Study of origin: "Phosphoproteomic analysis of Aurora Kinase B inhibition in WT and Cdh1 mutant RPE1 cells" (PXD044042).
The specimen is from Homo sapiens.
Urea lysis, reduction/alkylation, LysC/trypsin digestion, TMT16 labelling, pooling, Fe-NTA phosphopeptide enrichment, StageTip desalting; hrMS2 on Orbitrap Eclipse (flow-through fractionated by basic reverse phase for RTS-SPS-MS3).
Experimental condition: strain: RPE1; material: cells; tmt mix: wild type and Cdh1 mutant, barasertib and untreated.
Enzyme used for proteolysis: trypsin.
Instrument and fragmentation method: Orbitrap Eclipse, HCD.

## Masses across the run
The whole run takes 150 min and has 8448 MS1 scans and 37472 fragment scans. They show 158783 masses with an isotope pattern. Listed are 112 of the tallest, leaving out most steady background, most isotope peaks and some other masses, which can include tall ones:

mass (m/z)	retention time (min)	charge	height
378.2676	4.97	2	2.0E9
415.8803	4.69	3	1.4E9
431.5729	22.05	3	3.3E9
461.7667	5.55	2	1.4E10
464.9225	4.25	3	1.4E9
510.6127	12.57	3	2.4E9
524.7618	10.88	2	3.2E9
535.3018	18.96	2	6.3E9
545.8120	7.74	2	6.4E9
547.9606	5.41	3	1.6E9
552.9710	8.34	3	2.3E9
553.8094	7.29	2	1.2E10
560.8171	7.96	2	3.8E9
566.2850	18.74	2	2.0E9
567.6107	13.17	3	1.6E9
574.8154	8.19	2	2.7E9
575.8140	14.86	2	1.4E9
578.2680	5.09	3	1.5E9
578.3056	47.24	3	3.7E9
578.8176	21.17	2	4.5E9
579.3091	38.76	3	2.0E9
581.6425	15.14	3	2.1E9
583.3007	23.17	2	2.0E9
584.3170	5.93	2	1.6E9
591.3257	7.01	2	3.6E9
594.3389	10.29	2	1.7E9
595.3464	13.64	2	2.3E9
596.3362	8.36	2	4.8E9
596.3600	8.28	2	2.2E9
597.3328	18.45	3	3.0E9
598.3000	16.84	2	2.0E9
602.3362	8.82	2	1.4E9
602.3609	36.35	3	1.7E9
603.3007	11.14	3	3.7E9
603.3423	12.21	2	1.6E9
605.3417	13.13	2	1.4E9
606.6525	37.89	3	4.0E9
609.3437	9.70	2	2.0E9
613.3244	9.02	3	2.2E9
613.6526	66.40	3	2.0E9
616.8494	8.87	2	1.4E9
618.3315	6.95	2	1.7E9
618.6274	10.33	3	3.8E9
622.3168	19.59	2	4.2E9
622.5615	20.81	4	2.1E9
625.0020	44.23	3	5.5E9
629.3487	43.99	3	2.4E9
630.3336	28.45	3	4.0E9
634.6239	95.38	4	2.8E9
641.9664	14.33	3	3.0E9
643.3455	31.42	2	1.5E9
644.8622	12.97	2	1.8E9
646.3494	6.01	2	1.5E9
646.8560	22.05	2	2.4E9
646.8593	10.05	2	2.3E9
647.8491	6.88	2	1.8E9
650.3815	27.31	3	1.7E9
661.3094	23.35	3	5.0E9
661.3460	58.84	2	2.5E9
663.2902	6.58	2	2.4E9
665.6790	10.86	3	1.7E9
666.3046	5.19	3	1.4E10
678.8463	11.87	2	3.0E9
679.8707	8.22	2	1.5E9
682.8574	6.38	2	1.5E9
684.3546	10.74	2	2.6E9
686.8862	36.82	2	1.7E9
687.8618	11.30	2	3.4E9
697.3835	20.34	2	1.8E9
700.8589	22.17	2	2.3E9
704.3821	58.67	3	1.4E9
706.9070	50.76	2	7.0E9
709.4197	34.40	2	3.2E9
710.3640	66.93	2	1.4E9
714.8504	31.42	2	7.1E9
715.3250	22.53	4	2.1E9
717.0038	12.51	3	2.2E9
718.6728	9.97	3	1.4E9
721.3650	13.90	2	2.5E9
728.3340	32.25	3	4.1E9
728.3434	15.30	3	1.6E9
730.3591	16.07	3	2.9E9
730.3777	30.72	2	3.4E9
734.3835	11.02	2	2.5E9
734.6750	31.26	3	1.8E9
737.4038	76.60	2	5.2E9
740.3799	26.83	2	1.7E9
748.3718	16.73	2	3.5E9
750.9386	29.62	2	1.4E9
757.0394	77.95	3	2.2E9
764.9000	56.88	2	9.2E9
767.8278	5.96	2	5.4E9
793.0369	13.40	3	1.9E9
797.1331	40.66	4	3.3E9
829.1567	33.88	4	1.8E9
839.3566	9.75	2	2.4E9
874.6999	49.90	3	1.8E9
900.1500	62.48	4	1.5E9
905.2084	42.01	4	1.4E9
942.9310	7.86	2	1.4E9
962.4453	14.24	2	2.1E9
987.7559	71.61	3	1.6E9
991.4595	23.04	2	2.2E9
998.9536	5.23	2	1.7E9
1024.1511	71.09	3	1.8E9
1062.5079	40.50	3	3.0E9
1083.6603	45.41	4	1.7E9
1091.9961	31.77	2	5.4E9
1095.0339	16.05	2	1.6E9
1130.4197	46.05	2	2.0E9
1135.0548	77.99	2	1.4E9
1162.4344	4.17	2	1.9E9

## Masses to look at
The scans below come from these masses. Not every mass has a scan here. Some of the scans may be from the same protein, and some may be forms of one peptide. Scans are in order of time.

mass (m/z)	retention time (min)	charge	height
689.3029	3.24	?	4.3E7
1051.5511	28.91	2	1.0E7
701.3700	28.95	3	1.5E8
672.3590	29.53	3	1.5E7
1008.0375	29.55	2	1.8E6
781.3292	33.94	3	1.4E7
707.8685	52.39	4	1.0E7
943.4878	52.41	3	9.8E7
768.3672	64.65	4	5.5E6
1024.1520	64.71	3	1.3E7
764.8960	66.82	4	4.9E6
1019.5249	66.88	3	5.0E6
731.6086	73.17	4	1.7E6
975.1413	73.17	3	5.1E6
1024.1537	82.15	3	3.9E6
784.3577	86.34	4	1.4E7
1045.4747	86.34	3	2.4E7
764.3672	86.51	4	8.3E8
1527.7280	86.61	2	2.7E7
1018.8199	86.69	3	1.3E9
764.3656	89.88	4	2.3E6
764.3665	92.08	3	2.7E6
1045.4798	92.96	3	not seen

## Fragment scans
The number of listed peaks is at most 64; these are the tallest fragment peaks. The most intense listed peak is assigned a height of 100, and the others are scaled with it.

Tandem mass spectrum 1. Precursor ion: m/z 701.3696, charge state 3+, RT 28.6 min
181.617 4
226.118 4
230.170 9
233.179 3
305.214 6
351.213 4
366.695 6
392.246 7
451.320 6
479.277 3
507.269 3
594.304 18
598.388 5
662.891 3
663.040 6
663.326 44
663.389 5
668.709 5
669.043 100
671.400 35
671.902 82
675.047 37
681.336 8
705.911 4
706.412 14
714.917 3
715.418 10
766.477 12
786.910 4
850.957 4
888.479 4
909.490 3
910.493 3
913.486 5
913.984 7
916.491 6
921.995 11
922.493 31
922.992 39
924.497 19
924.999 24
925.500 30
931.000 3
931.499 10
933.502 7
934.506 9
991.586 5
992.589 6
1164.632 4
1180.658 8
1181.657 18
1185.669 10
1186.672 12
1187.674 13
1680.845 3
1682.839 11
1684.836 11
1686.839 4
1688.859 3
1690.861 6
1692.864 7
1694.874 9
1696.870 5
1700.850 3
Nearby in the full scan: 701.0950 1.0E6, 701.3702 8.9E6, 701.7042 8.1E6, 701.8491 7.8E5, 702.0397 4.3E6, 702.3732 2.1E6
Ion assignments:
ion	m/z
y1 +K[+304.2071]	451.320
y2 +F	598.388
y4 +PA	766.477
y6 +PQ	991.586
y9 2+ +PPR	671.400
b1 +[+304.2071]-S	392.246
b2 +S	479.277
b3 +D	594.304
y9-NH3 2+	662.891
y10-H3PO4 2+	705.911
b4-H3PO4	663.326
b7-H3PO4 2+	507.269
precursor-H3PO4 3+	668.709
whole tag	305.214
y9-NH3 2+ isotope	663.389
y6 isotope	992.589
Possible peptides:
1. [+304.2071]-SSDS[+79.9663]PPRPQPAFK[+304.2071], probability 0.99
Source protein: Reticulon-4 (RTN4, Q9NQC3)

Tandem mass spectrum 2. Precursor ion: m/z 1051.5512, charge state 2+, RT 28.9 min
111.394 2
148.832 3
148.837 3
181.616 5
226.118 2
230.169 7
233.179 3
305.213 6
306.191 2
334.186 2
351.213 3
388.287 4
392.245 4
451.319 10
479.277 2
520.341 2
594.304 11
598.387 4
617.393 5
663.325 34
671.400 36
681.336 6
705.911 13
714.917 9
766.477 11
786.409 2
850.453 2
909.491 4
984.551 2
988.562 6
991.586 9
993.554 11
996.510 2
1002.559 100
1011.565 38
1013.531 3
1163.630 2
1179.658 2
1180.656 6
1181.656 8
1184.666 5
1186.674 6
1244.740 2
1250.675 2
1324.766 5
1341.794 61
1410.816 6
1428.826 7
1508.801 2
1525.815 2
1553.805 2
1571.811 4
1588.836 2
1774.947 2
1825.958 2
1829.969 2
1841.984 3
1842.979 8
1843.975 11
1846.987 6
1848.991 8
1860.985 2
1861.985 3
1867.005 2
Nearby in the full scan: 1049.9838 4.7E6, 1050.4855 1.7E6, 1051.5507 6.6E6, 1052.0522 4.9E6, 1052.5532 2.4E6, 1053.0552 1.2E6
The same neutral mass as scan 1, at another charge and at about the same time. Shared peaks include scan 1's b1, b2, b3, y1, y2, y4, y6 and y9 2+.
Ion assignments:
ion	m/z
y1 +K[+304.2071]	451.319
y2 +F	598.387
y4 +PA	766.477
y6 +PQ	991.586
y8 +PR	1244.740
y9 +P	1341.794
y9 2+	671.400
y10 +S[+79.9663]	1508.801
b1 +[+304.2071]-S	392.245
b2 +S	479.277
b3 +D	594.304
y9-NH3	1324.766
y10-H3PO4	1410.816
y10-H3PO4 2+	705.911
b4-H3PO4	663.325
b7-H3PO4	1013.531
b12-H3PO4	1553.805
precursor-H3PO4 2+	1002.559
PQ internal	226.118
PPR internal	351.213
whole tag	305.213
Possible peptides:
1. [+304.2071]-SSDS[+79.9663]PPRPQPAFK[+304.2071], probability 0.99
Source protein: Reticulon-4 (RTN4, Q9NQC3)

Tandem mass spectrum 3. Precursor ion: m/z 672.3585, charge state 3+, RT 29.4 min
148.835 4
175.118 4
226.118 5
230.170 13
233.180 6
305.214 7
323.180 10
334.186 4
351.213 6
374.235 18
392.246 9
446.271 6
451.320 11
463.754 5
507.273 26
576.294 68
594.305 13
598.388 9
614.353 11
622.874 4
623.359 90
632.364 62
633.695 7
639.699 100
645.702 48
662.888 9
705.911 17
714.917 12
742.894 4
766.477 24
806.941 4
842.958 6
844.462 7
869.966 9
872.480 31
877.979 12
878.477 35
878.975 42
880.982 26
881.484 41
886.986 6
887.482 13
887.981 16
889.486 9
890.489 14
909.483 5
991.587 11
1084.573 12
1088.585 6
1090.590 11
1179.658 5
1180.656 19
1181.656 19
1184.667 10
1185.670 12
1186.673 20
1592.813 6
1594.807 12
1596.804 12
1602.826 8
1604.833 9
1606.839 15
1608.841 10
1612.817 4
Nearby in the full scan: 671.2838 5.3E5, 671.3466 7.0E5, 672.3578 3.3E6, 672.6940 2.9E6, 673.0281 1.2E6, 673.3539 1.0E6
Compared with scan 1, the neutral mass is about 87.03 Da lighter. The peaks in common include that scan's b1, y1, y2, y4 and y6. Shifted by that mass: scan 1's b3 to 507.273 (b2 here).
Ion assignments:
ion	m/z
y1 +K[+304.2071]	451.320
y2 +F	598.388
y4 +PA	766.477
y6 +PQ	991.587
y8 2+ +PR	622.874
b1 +[+304.2071]-S	392.246
b2 +D	507.273
y9-NH3 2+	662.888
y10-H3PO4 2+	705.911
b3-H3PO4	576.294
b6-H3PO4 2+	463.754
precursor-H3PO4 3+	639.699
PPR internal	351.213
whole tag	305.214
Possible peptides:
1. [+304.2071]-SDS[+79.9663]PPRPQPAFK[+304.2071], probability 0.99
Source protein: Reticulon-4 (RTN4, Q9NQC3)

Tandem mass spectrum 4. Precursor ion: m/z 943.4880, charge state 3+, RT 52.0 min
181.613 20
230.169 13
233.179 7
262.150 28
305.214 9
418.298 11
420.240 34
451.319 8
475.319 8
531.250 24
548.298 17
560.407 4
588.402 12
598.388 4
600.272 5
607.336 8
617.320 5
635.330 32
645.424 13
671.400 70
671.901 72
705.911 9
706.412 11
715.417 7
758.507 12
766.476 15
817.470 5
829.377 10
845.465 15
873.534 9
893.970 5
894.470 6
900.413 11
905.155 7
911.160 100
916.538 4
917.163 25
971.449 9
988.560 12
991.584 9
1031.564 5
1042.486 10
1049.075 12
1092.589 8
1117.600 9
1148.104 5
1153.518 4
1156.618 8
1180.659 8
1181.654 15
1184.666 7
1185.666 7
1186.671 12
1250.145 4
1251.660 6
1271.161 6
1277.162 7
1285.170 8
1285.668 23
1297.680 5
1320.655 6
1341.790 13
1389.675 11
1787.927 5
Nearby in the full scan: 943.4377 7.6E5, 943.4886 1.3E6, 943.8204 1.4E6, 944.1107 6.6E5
Compared with scan 2, the neutral mass is about 726.35 Da heavier. Shared peaks include scan 2's y1, y2, y4, y6, y9 and y9 2+. Moved by the same mass: that scan's b3 to 1320.655 (b10 here).
Ion assignments:
ion	m/z
y1 +K[+304.2071]	451.319
y2 +F	598.388
y4 +PA	766.476
y6 +PQ	991.584
y9 +PPR	1341.790
y9 2+	671.400
b1 +[+304.2071]-D	420.240
b2 +Q	548.298
b3 +S	635.330
b5 +PL	845.465
b7 +VS	1031.564
b10 +SSD	1320.655
y10-H3PO4 2+	705.911
y14-H3PO4 2+	893.970
b3-H2O	617.320
b11-H3PO4	1389.675
a3	607.336
a5	817.470
whole tag	305.214
y9 2+ isotope	671.901
y10-H3PO4 2+ isotope	706.412
y14-H3PO4 2+ isotope	894.470
Possible peptides:
1. [+304.2071]-DQSPLVSSSDS[+79.9663]PPRPQPAFK[+304.2071], probability 0.99
Source protein: Reticulon-4 (RTN4, Q9NQC3)

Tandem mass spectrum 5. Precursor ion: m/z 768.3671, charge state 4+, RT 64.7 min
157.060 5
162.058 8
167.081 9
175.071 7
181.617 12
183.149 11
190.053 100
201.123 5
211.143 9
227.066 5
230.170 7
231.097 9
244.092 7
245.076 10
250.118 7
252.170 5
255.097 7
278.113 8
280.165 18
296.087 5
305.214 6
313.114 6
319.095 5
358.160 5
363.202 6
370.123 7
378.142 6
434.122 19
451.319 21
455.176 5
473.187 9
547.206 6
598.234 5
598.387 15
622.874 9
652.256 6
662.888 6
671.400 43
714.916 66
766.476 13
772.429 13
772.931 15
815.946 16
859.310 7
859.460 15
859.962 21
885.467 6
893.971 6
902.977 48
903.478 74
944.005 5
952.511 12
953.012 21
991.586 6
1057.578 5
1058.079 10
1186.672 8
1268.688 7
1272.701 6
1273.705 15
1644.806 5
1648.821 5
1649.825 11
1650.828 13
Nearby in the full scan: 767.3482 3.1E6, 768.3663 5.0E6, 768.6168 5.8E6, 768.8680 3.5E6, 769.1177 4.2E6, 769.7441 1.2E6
Compared with scan 4, this peptide measures about 242.00 Da heavier. Recurring here: scan 4's y1, y2, y4, y6 and y9 2+.
Ion assignments:
ion	m/z
y1 +K[+304.2071]	451.319
y2 +F	598.387
y4 +PA	766.476
y6 +PQ	991.586
y8 2+ +PR	622.874
y9 2+ +P	671.400
y10 2+ +S	714.916
y11 2+ +D	772.429
y12 2+ +S	815.946
y13 2+ +S	859.460
y14 2+ +S	902.977
y15 2+ +V	952.511
y17 2+ +PL	1057.578
b1 +[+42.0106]-M[+15.9949]	190.053
b2 +E	319.095
b3 +D	434.122
b4 +L	547.206
y9-NH3 2+	662.888
y14-H2O 2+	893.971
y15-NH3 2+	944.005
b2-CH4SO	255.097
b3-CH4SO	370.123
b5-CH4SO	598.234
b7-H3PO4	859.310
a1	162.058
SS-H2O internal	157.060
SS internal	175.071
PL-CO internal	183.149
PL internal	211.143
ED-H2O internal	227.066
DQ internal	244.092
ED internal	245.076
EDL internal	358.160
S[+79.9663]PL internal	378.142
EDLD internal	473.187
whole tag	305.214
y11 2+ isotope	772.931
y13 2+ isotope	859.962
y14 2+ isotope	903.478
y15 2+ isotope	953.012
y17 2+ isotope	1058.079
Possible peptides:
1. [+42.0106]-M[+15.9949]EDLDQS[+79.9663]PLVSSSDSPPRPQPAFK[+304.2071], probability 0.99
Source protein: Reticulon-4 (RTN4, Q9NQC3)

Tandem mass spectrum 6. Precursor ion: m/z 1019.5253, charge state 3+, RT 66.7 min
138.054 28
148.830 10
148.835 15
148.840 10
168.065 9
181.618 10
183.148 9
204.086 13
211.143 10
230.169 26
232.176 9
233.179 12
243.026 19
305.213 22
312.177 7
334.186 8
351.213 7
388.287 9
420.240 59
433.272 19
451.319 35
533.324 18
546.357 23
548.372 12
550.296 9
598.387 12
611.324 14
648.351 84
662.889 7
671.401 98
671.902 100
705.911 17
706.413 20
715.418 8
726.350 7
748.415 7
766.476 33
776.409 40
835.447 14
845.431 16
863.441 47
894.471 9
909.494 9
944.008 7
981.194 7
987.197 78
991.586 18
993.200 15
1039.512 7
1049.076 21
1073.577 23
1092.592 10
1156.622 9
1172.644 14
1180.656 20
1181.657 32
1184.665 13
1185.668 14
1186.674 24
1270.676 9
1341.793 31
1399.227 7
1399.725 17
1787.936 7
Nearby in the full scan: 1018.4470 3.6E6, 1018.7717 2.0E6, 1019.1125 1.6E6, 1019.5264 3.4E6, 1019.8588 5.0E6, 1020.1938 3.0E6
Against scan 4, this peptide measures about 228.11 Da heavier. Shared peaks include scan 4's b1, y1, y2, y4, y6, y9 and y9 2+. Moved by the same mass: scan 4's b2 to 776.409 (b4 here), b3 to 863.441 (b5 here), b5 to 1073.577 (b7 here).
Ion assignments:
ion	m/z
y1 +K[+304.2071]	451.319
y2 +F	598.387
y4 +PA	766.476
y6 +PQ	991.586
y9 +PPR	1341.793
y9 2+	671.401
b1 +[+304.2071]-D	420.240
b2 +L	533.324
b3 +D	648.351
b4 +Q	776.409
b5 +S	863.441
b7 +PL	1073.577
b8 +V	1172.644
y9-NH3 2+	662.889
y10-H3PO4 2+	705.911
b5-H2O	845.431
a4	748.415
a5	835.447
PL-CO internal	183.148
PL internal	211.143
PPR internal	351.213
whole tag	305.213
y9 2+ isotope	671.902
y10-H3PO4 2+ isotope	706.413
Possible peptides:
1. [+304.2071]-DLDQSPLVSSSDS[+79.9663]PPRPQPAFK[+304.2071], probability 0.95
Source protein: Reticulon-4 (RTN4, Q9NQC3)

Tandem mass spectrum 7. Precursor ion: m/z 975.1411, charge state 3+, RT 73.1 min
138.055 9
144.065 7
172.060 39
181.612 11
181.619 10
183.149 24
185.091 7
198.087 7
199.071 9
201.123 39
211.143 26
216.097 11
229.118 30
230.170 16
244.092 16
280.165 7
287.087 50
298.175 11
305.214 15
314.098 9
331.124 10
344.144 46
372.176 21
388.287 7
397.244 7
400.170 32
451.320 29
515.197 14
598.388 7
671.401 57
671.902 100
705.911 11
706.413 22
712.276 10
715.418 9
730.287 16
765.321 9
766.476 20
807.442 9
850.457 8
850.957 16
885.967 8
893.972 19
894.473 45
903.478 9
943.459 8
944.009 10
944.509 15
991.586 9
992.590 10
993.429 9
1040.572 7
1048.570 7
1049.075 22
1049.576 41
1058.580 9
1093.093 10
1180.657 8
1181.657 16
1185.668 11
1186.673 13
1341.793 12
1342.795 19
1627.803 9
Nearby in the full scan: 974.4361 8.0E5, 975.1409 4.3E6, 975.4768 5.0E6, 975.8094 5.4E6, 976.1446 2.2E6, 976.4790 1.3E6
Compared with scan 4, this peptide measures about 94.96 Da heavier. The peaks in common include that scan's y1, y2, y4, y6, y9 and y9 2+. Moved by the same mass: that scan's b1 to 515.197 (b4 here), b3 to 730.287 (b6 here).
Ion assignments:
ion	m/z
y1 +K[+304.2071]	451.320
y2 +F	598.388
y4 +PA	766.476
y6 +PQ	991.586
y9 +PPR	1341.793
y9 2+	671.401
b1 +[+42.0106]-E	172.060
b2 +D	287.087
b3 +L	400.170
b4 +D	515.197
b6 +QS	730.287
y10-H3PO4 2+	705.911
y13-H3PO4 2+	850.457
y14-H3PO4 2+	893.972
y17-H3PO4 2+	1048.570
b6-H2O	712.276
a1	144.065
a3	372.176
SPL-H2O internal	280.165
SPL internal	298.175
DQS internal	331.124
DLD internal	344.144
SPLV internal	397.244
whole tag	305.214
y13-H3PO4 2+ isotope	850.957
y6 isotope	992.590
y9 isotope	1342.795
Possible peptides:
1. [+42.0106]-EDLDQSPLVSSSDS[+79.9663]PPRPQPAFK[+304.2071], probability 0.95
Source protein: Reticulon-4 (RTN4, Q9NQC3)

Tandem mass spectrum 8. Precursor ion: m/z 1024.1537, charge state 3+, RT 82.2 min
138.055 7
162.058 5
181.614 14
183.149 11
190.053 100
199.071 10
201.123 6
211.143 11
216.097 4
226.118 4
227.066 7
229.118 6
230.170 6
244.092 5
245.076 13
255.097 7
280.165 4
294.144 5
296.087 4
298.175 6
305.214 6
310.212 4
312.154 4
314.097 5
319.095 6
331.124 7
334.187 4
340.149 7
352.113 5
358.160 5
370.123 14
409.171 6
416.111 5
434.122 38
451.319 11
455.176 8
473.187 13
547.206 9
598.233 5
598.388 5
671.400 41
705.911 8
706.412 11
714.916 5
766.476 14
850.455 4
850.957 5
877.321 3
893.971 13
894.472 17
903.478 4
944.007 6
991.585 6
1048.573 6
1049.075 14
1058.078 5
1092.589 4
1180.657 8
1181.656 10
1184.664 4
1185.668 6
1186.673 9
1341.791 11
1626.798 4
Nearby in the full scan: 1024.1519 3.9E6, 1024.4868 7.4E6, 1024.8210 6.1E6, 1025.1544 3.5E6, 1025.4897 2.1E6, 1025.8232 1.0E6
Ion assignments:
ion	m/z
y1 +K[+304.2071]	451.319
y2 +F	598.388
y4 +PA	766.476
y6 +PQ	991.585
y9 +PPR	1341.791
y9 2+	671.400
b1 +[+42.0106]-M[+15.9949]	190.053
b2 +E	319.095
b3 +D	434.122
b4 +L	547.206
b7 +DQS	877.321
y10-H3PO4 2+	705.911
y13-H3PO4 2+	850.455
y14-H3PO4 2+	893.971
y17-H3PO4 2+	1048.573
b2-CH4SO	255.097
b3-CH4SO	370.123
b3-H2O	416.111
b5-CH4SO	598.233
a1	162.058
PL-CO internal	183.149
DL-CO internal	201.123
PL internal	211.143
QS internal	216.097
PQ internal	226.118
ED-H2O internal	227.066
DL internal	229.118
DQ internal	244.092
ED internal	245.076
SPL-H2O internal	280.165
SPL internal	298.175
PLV internal	310.212
DQS internal	331.124
EDL-H2O internal	340.149
EDL internal	358.160
EDLD internal	473.187
whole tag	305.214
y10-H3PO4 2+ isotope	706.412
y13-H3PO4 2+ isotope	850.957
y14-H3PO4 2+ isotope	894.472
y17-H3PO4 2+ isotope	1049.075
Possible peptides:
1. [+42.0106]-M[+15.9949]EDLDQSPLVSSSDS[+79.9663]PPRPQPAFK[+304.2071], probability 0.45
2. [+42.0106]-M[+15.9949]EDLDQSPLVSS[+79.9663]SDSPPRPQPAFK[+304.2071], probability 0.25
3. [+42.0106]-M[+15.9949]EDLDQSPLVSSS[+79.9663]DSPPRPQPAFK[+304.2071], probability 0.20
Source protein: Reticulon-4 (RTN4, Q9NQC3)

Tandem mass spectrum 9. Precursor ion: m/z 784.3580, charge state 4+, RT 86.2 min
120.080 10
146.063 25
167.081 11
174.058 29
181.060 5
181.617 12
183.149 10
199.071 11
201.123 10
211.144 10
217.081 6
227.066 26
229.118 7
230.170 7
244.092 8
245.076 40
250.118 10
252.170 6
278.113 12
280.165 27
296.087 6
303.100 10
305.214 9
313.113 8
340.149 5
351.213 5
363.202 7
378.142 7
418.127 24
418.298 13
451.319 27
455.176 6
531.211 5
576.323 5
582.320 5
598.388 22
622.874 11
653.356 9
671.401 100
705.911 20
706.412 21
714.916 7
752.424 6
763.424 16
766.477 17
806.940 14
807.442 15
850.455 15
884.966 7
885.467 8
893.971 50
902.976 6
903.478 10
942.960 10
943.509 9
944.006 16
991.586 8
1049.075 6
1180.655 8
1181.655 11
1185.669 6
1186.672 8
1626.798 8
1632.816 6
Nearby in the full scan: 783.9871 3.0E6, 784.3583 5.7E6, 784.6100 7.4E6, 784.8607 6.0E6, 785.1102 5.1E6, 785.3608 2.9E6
Compared with scan 5, the neutral mass is about 63.96 Da heavier. Shared peaks include that scan's y1, y2, y4, y6, y8 2+ and y9 2+.
Ion assignments:
ion	m/z
y1 +K[+304.2071]	451.319
y2 +F	598.388
y4 +PA	766.477
y6 +PQ	991.586
y8 2+ +PR	622.874
y9 2+ +P	671.401
y14 2+	942.960
b1 +[+42.0106]-M	174.058
b2 +E	303.100
b3 +D	418.127
b4 +L	531.211
y10-H3PO4 2+	705.911
y11-H3PO4 2+	763.424
y12-H3PO4 2+	806.940
y13-H3PO4 2+	850.455
y14-H3PO4 2+	893.971
y15-H3PO4 2+	943.509
a1	146.063
PL-CO internal	183.149
DL-CO internal	201.123
PL internal	211.144
ED-CO internal	217.081
ED-H2O internal	227.066
DL internal	229.118
DQ internal	244.092
ED internal	245.076
PPR internal	351.213
S[+79.9663]PL internal	378.142
PPRPQ internal	576.323
imm. F	120.080
whole tag	305.214
y10-H3PO4 2+ isotope	706.412
y12-H3PO4 2+ isotope	807.442
y15-H3PO4 2+ isotope	944.006
Possible peptides:
1. [+42.0106]-MEDLDQS[+79.9663]PLVSSSDS[+79.9663]PPRPQPAFK[+304.2071], probability 0.98
Source protein: Reticulon-4 (RTN4, Q9NQC3)

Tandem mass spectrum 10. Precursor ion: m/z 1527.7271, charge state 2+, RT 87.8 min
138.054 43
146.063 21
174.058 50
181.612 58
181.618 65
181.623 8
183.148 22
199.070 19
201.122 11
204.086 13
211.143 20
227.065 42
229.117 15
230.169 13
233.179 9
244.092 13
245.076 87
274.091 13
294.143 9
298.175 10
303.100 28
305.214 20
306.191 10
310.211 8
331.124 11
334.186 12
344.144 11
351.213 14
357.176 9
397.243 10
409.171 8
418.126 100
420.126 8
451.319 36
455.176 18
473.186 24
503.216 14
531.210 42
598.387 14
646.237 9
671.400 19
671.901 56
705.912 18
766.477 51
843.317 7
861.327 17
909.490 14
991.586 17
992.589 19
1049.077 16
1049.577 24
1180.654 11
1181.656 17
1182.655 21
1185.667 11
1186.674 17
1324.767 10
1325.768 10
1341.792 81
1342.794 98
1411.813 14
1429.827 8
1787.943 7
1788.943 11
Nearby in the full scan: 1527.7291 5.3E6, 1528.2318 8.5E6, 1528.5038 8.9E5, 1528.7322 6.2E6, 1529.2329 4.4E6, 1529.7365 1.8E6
Against scan 9, this peptide measures about 79.96 Da lighter. Recurring here: that scan's b1, b2, b3, b4, y1, y2, y4 and y6.
Ion assignments:
ion	m/z
y1 +K[+304.2071]	451.319
y2 +F	598.387
y4 +PA	766.477
y6 +PQ	991.586
y9 +PPR	1341.792
b1 +[+42.0106]-M	174.058
b2 +E	303.100
b3 +D	418.126
b4 +L	531.210
b5 +D	646.237
b7 +QS	861.327
y9-NH3	1324.767
b7-H2O	843.317
a1	146.063
a4	503.216
SPL internal	298.175
PLV internal	310.211
DQS internal	331.124
DLD internal	344.144
PPR internal	351.213
LDQ internal	357.176
SPLV internal	397.243
EDLD internal	473.186
whole tag	305.214
y6 isotope	992.589
y9-NH3 isotope	1325.768
y9 isotope	1342.794
Possible peptides:
1. [+42.0106]-MEDLDQSPLVSSSDS[+79.9663]PPRPQPAFK[+304.2071], probability 0.90
Source protein: Reticulon-4 (RTN4, Q9NQC3)

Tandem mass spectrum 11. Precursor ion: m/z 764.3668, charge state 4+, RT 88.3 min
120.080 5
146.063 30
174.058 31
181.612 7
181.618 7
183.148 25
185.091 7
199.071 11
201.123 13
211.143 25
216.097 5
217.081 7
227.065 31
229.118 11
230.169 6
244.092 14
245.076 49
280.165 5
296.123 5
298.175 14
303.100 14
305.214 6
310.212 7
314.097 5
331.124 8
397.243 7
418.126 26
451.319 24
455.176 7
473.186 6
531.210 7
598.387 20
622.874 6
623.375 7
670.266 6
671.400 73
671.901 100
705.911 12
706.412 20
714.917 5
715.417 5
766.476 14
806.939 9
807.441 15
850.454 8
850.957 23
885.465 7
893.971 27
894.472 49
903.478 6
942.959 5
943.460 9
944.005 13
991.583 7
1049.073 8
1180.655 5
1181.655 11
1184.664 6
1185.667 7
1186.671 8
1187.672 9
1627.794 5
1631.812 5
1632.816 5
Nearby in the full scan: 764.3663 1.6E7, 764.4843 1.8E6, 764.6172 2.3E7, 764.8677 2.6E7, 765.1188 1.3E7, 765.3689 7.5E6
Same neutral mass as scan 10, in a different charge state. The peaks in common include that scan's b1, b2, b3, b4, y1, y2, y4 and y6.
Ion assignments:
ion	m/z
y1 +K[+304.2071]	451.319
y2 +F	598.387
y4 +PA	766.476
y6 +PQ	991.583
y8 2+ +PR	622.874
y9 2+ +P	671.400
y14 2+	942.959
b1 +[+42.0106]-M	174.058
b2 +E	303.100
b3 +D	418.126
b4 +L	531.210
y10-H3PO4 2+	705.911
y12-H3PO4 2+	806.939
y13-H3PO4 2+	850.454
y14-H3PO4 2+	893.971
a1	146.063
SPL-H2O internal	280.165
SPL internal	298.175
PLV internal	310.212
DQS internal	331.124
SPLV internal	397.243
EDLD internal	473.186
imm. F	120.080
whole tag	305.214
y8 2+ isotope	623.375
y9 2+ isotope	671.901
y10-H3PO4 2+ isotope	706.412
y12-H3PO4 2+ isotope	807.441
y14-H3PO4 2+ isotope	894.472
y14 2+ isotope	943.460
Possible peptides:
1. [+42.0106]-MEDLDQSPLVSSSDS[+79.9663]PPRPQPAFK[+304.2071], probability 0.70
2. [+42.0106]-MEDLDQSPLVSSS[+79.9663]DSPPRPQPAFK[+304.2071], probability 0.25
Source protein: Reticulon-4 (RTN4, Q9NQC3)

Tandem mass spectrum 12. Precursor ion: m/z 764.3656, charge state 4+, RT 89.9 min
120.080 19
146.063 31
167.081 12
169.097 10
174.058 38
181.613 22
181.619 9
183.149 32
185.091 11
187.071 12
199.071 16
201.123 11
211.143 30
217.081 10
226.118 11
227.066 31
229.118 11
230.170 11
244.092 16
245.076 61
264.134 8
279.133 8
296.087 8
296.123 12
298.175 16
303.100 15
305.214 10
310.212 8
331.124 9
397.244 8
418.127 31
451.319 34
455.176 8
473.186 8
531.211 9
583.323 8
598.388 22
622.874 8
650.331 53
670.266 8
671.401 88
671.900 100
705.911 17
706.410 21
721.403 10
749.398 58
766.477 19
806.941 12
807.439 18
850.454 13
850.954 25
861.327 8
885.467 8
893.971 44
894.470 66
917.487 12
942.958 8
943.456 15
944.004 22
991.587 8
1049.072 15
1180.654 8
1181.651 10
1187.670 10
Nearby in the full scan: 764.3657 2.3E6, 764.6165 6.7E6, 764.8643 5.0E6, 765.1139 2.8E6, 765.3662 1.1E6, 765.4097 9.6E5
The same neutral mass as scan 10, at another charge, but 2 min later. Recurring here: scan 10's b2, b3, b4, b7, y1, y2, y4 and y6.
Ion assignments:
ion	m/z
y1 +K[+304.2071]	451.319
y2 +F	598.388
y4 +PA	766.477
y6 +PQ	991.587
y8 2+ +PR	622.874
y9 2+ +P	671.401
y14 2+	942.958
b1 +[+42.0106]-M	174.058
b2 +E	303.100
b3 +D	418.127
b4 +L	531.211
b7 +DQS	861.327
y10-H3PO4 2+	705.911
y12-H3PO4 2+	806.941
y13-H3PO4 2+	850.454
y14-H3PO4 2+	893.971
a1	146.063
SPL internal	298.175
PLV internal	310.212
DQS internal	331.124
SPLV internal	397.244
EDLD internal	473.186
imm. F	120.080
whole tag	305.214
y9 2+ isotope	671.900
y10-H3PO4 2+ isotope	706.410
y12-H3PO4 2+ isotope	807.439
y13-H3PO4 2+ isotope	850.954
y14-H3PO4 2+ isotope	894.470
y14 2+ isotope	943.456
Possible peptides:
1. [+42.0106]-MEDLDQSPLVSSSDS[+79.9663]PPRPQPAFK[+304.2071], probability 0.95
Source protein: Reticulon-4 (RTN4, Q9NQC3)

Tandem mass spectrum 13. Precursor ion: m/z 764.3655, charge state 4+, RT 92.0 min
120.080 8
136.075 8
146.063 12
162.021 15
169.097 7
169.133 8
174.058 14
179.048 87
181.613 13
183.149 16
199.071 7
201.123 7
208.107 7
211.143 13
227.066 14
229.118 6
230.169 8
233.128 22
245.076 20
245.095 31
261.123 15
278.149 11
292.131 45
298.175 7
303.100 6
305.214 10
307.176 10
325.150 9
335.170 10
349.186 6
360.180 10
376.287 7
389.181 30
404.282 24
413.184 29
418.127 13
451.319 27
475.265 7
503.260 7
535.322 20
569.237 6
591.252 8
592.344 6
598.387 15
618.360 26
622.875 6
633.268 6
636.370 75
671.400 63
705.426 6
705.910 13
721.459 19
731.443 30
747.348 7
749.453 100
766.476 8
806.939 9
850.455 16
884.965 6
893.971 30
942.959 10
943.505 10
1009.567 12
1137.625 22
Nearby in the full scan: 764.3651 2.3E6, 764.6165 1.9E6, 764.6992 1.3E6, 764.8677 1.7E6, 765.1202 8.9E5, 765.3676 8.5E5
The same precursor as scan 12, but 2 min later. Recurring here: that scan's b2, b3, y1, y2, y4, y8 2+, y9 2+ and y14 2+.
Ion assignments:
ion	m/z
y1 +K[+304.2071]	451.319
y2 +F	598.387
y4 +PA	766.476
y8 2+	622.875
y9 2+ +P	671.400
y14 2+	942.959
b1 +[+42.0106]-M	174.058
b2 +E	303.100
b3 +D	418.127
y4-NH3	749.453
y10-H3PO4 2+	705.910
y12-H3PO4 2+	806.939
y13-H3PO4 2+	850.455
y14-H3PO4 2+	893.971
y15-H3PO4 2+	943.505
a1	146.063
SPL internal	298.175
imm. F	120.080
whole tag	305.214
Possible peptides:
1. [+42.0106]-MEDLDQSPLVSSSDS[+79.9663]PPRPQPAFK[+304.2071], probability 0.95
Source protein: Reticulon-4 (RTN4, Q9NQC3)

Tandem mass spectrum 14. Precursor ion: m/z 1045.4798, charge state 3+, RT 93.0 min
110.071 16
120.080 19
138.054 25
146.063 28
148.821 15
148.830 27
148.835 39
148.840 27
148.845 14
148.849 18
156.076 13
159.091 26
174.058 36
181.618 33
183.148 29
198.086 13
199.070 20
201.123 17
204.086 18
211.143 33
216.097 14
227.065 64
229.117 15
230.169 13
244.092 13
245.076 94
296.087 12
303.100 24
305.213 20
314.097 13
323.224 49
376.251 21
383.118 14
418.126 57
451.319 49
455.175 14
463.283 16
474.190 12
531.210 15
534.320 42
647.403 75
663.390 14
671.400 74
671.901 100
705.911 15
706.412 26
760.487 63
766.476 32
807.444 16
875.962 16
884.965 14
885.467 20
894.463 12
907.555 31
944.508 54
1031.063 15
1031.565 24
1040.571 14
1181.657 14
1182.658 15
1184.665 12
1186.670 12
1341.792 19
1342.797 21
Ion assignments:
ion	m/z
y1 +K[+304.2071]	451.319
y4 +PAF	766.476
y9	1341.792
y9 2+	671.400
b1 +[+42.0106]-M	174.058
b2 +E	303.100
b3 +D	418.126
b4 +L	531.210
y10-H3PO4 2+	705.911
a1	146.063
imm. F	120.080
whole tag	305.213
y9 2+ isotope	671.901
y9 isotope	1342.797
Possible peptides:
1. [+42.0106]-MEDLDQS[+79.9663]PLVSSSDS[+79.9663]PPRPQPAFK[+304.2071], probability 0.40
2. [+42.0106]-MEDLDQSPLVSSS[+79.9663]DS[+79.9663]PPRPQPAFK[+304.2071], probability 0.20
3. [+42.0106]-MEDLDQSPLVSS[+79.9663]SDS[+79.9663]PPRPQPAFK[+304.2071], probability 0.15
4. [+42.0106]-MEDLDQSPLVS[+79.9663]SSDS[+79.9663]PPRPQPAFK[+304.2071], probability 0.10
Source protein: Reticulon-4 (RTN4, Q9NQC3)

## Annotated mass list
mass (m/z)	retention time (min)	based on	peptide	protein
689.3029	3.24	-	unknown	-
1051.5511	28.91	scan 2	[+304.2071]-SSDS[+79.9663]PPRPQPAFK[+304.2071]	RTN4
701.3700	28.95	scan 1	[+304.2071]-SSDS[+79.9663]PPRPQPAFK[+304.2071]	RTN4
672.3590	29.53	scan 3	[+304.2071]-SDS[+79.9663]PPRPQPAFK[+304.2071]	RTN4
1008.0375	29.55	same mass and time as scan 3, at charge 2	[+304.2071]-SDS[+79.9663]PPRPQPAFK[+304.2071]	RTN4
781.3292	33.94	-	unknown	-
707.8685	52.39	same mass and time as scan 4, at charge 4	[+304.2071]-DQSPLVSSSDS[+79.9663]PPRPQPAFK[+304.2071]	RTN4
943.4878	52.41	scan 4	[+304.2071]-DQSPLVSSSDS[+79.9663]PPRPQPAFK[+304.2071]	RTN4
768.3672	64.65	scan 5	[+42.0106]-M[+15.9949]EDLDQS[+79.9663]PLVSSSDSPPRPQPAFK[+304.2071]	RTN4
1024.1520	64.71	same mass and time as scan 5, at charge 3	[+42.0106]-M[+15.9949]EDLDQS[+79.9663]PLVSSSDSPPRPQPAFK[+304.2071]	RTN4
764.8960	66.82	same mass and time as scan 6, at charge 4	[+304.2071]-DLDQSPLVSSSDS[+79.9663]PPRPQPAFK[+304.2071]	RTN4
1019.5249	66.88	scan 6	[+304.2071]-DLDQSPLVSSSDS[+79.9663]PPRPQPAFK[+304.2071]	RTN4
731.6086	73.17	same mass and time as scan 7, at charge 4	[+42.0106]-EDLDQSPLVSSSDS[+79.9663]PPRPQPAFK[+304.2071]	RTN4
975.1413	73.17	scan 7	[+42.0106]-EDLDQSPLVSSSDS[+79.9663]PPRPQPAFK[+304.2071]	RTN4
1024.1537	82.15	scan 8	[+42.0106]-M[+15.9949]EDLDQSPLVSSSDS[+79.9663]PPRPQPAFK[+304.2071] (site uncertain)	RTN4
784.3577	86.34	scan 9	[+42.0106]-MEDLDQS[+79.9663]PLVSSSDS[+79.9663]PPRPQPAFK[+304.2071]	RTN4
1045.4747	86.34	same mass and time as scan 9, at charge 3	[+42.0106]-MEDLDQS[+79.9663]PLVSSSDS[+79.9663]PPRPQPAFK[+304.2071]	RTN4
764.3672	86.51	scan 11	[+42.0106]-MEDLDQSPLVSSSDS[+79.9663]PPRPQPAFK[+304.2071] (site uncertain)	RTN4
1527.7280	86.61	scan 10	[+42.0106]-MEDLDQSPLVSSSDS[+79.9663]PPRPQPAFK[+304.2071]	RTN4
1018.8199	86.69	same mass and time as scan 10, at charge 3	[+42.0106]-MEDLDQSPLVSSSDS[+79.9663]PPRPQPAFK[+304.2071]	RTN4
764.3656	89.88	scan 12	[+42.0106]-MEDLDQSPLVSSSDS[+79.9663]PPRPQPAFK[+304.2071]	RTN4
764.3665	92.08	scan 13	[+42.0106]-MEDLDQSPLVSSSDS[+79.9663]PPRPQPAFK[+304.2071]	RTN4
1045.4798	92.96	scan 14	[+42.0106]-MEDLDQS[+79.9663]PLVSSSDS[+79.9663]PPRPQPAFK[+304.2071] (site uncertain)	RTN4

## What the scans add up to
- Scans 1, 2, 3, 4, 5, 6, 7, 8, 9, 10, 11, 12, 13 and 14: 6 peptides of Reticulon-4 (RTN4, Q9NQC3). These scans cover residues 1-24 of its 1192 residues.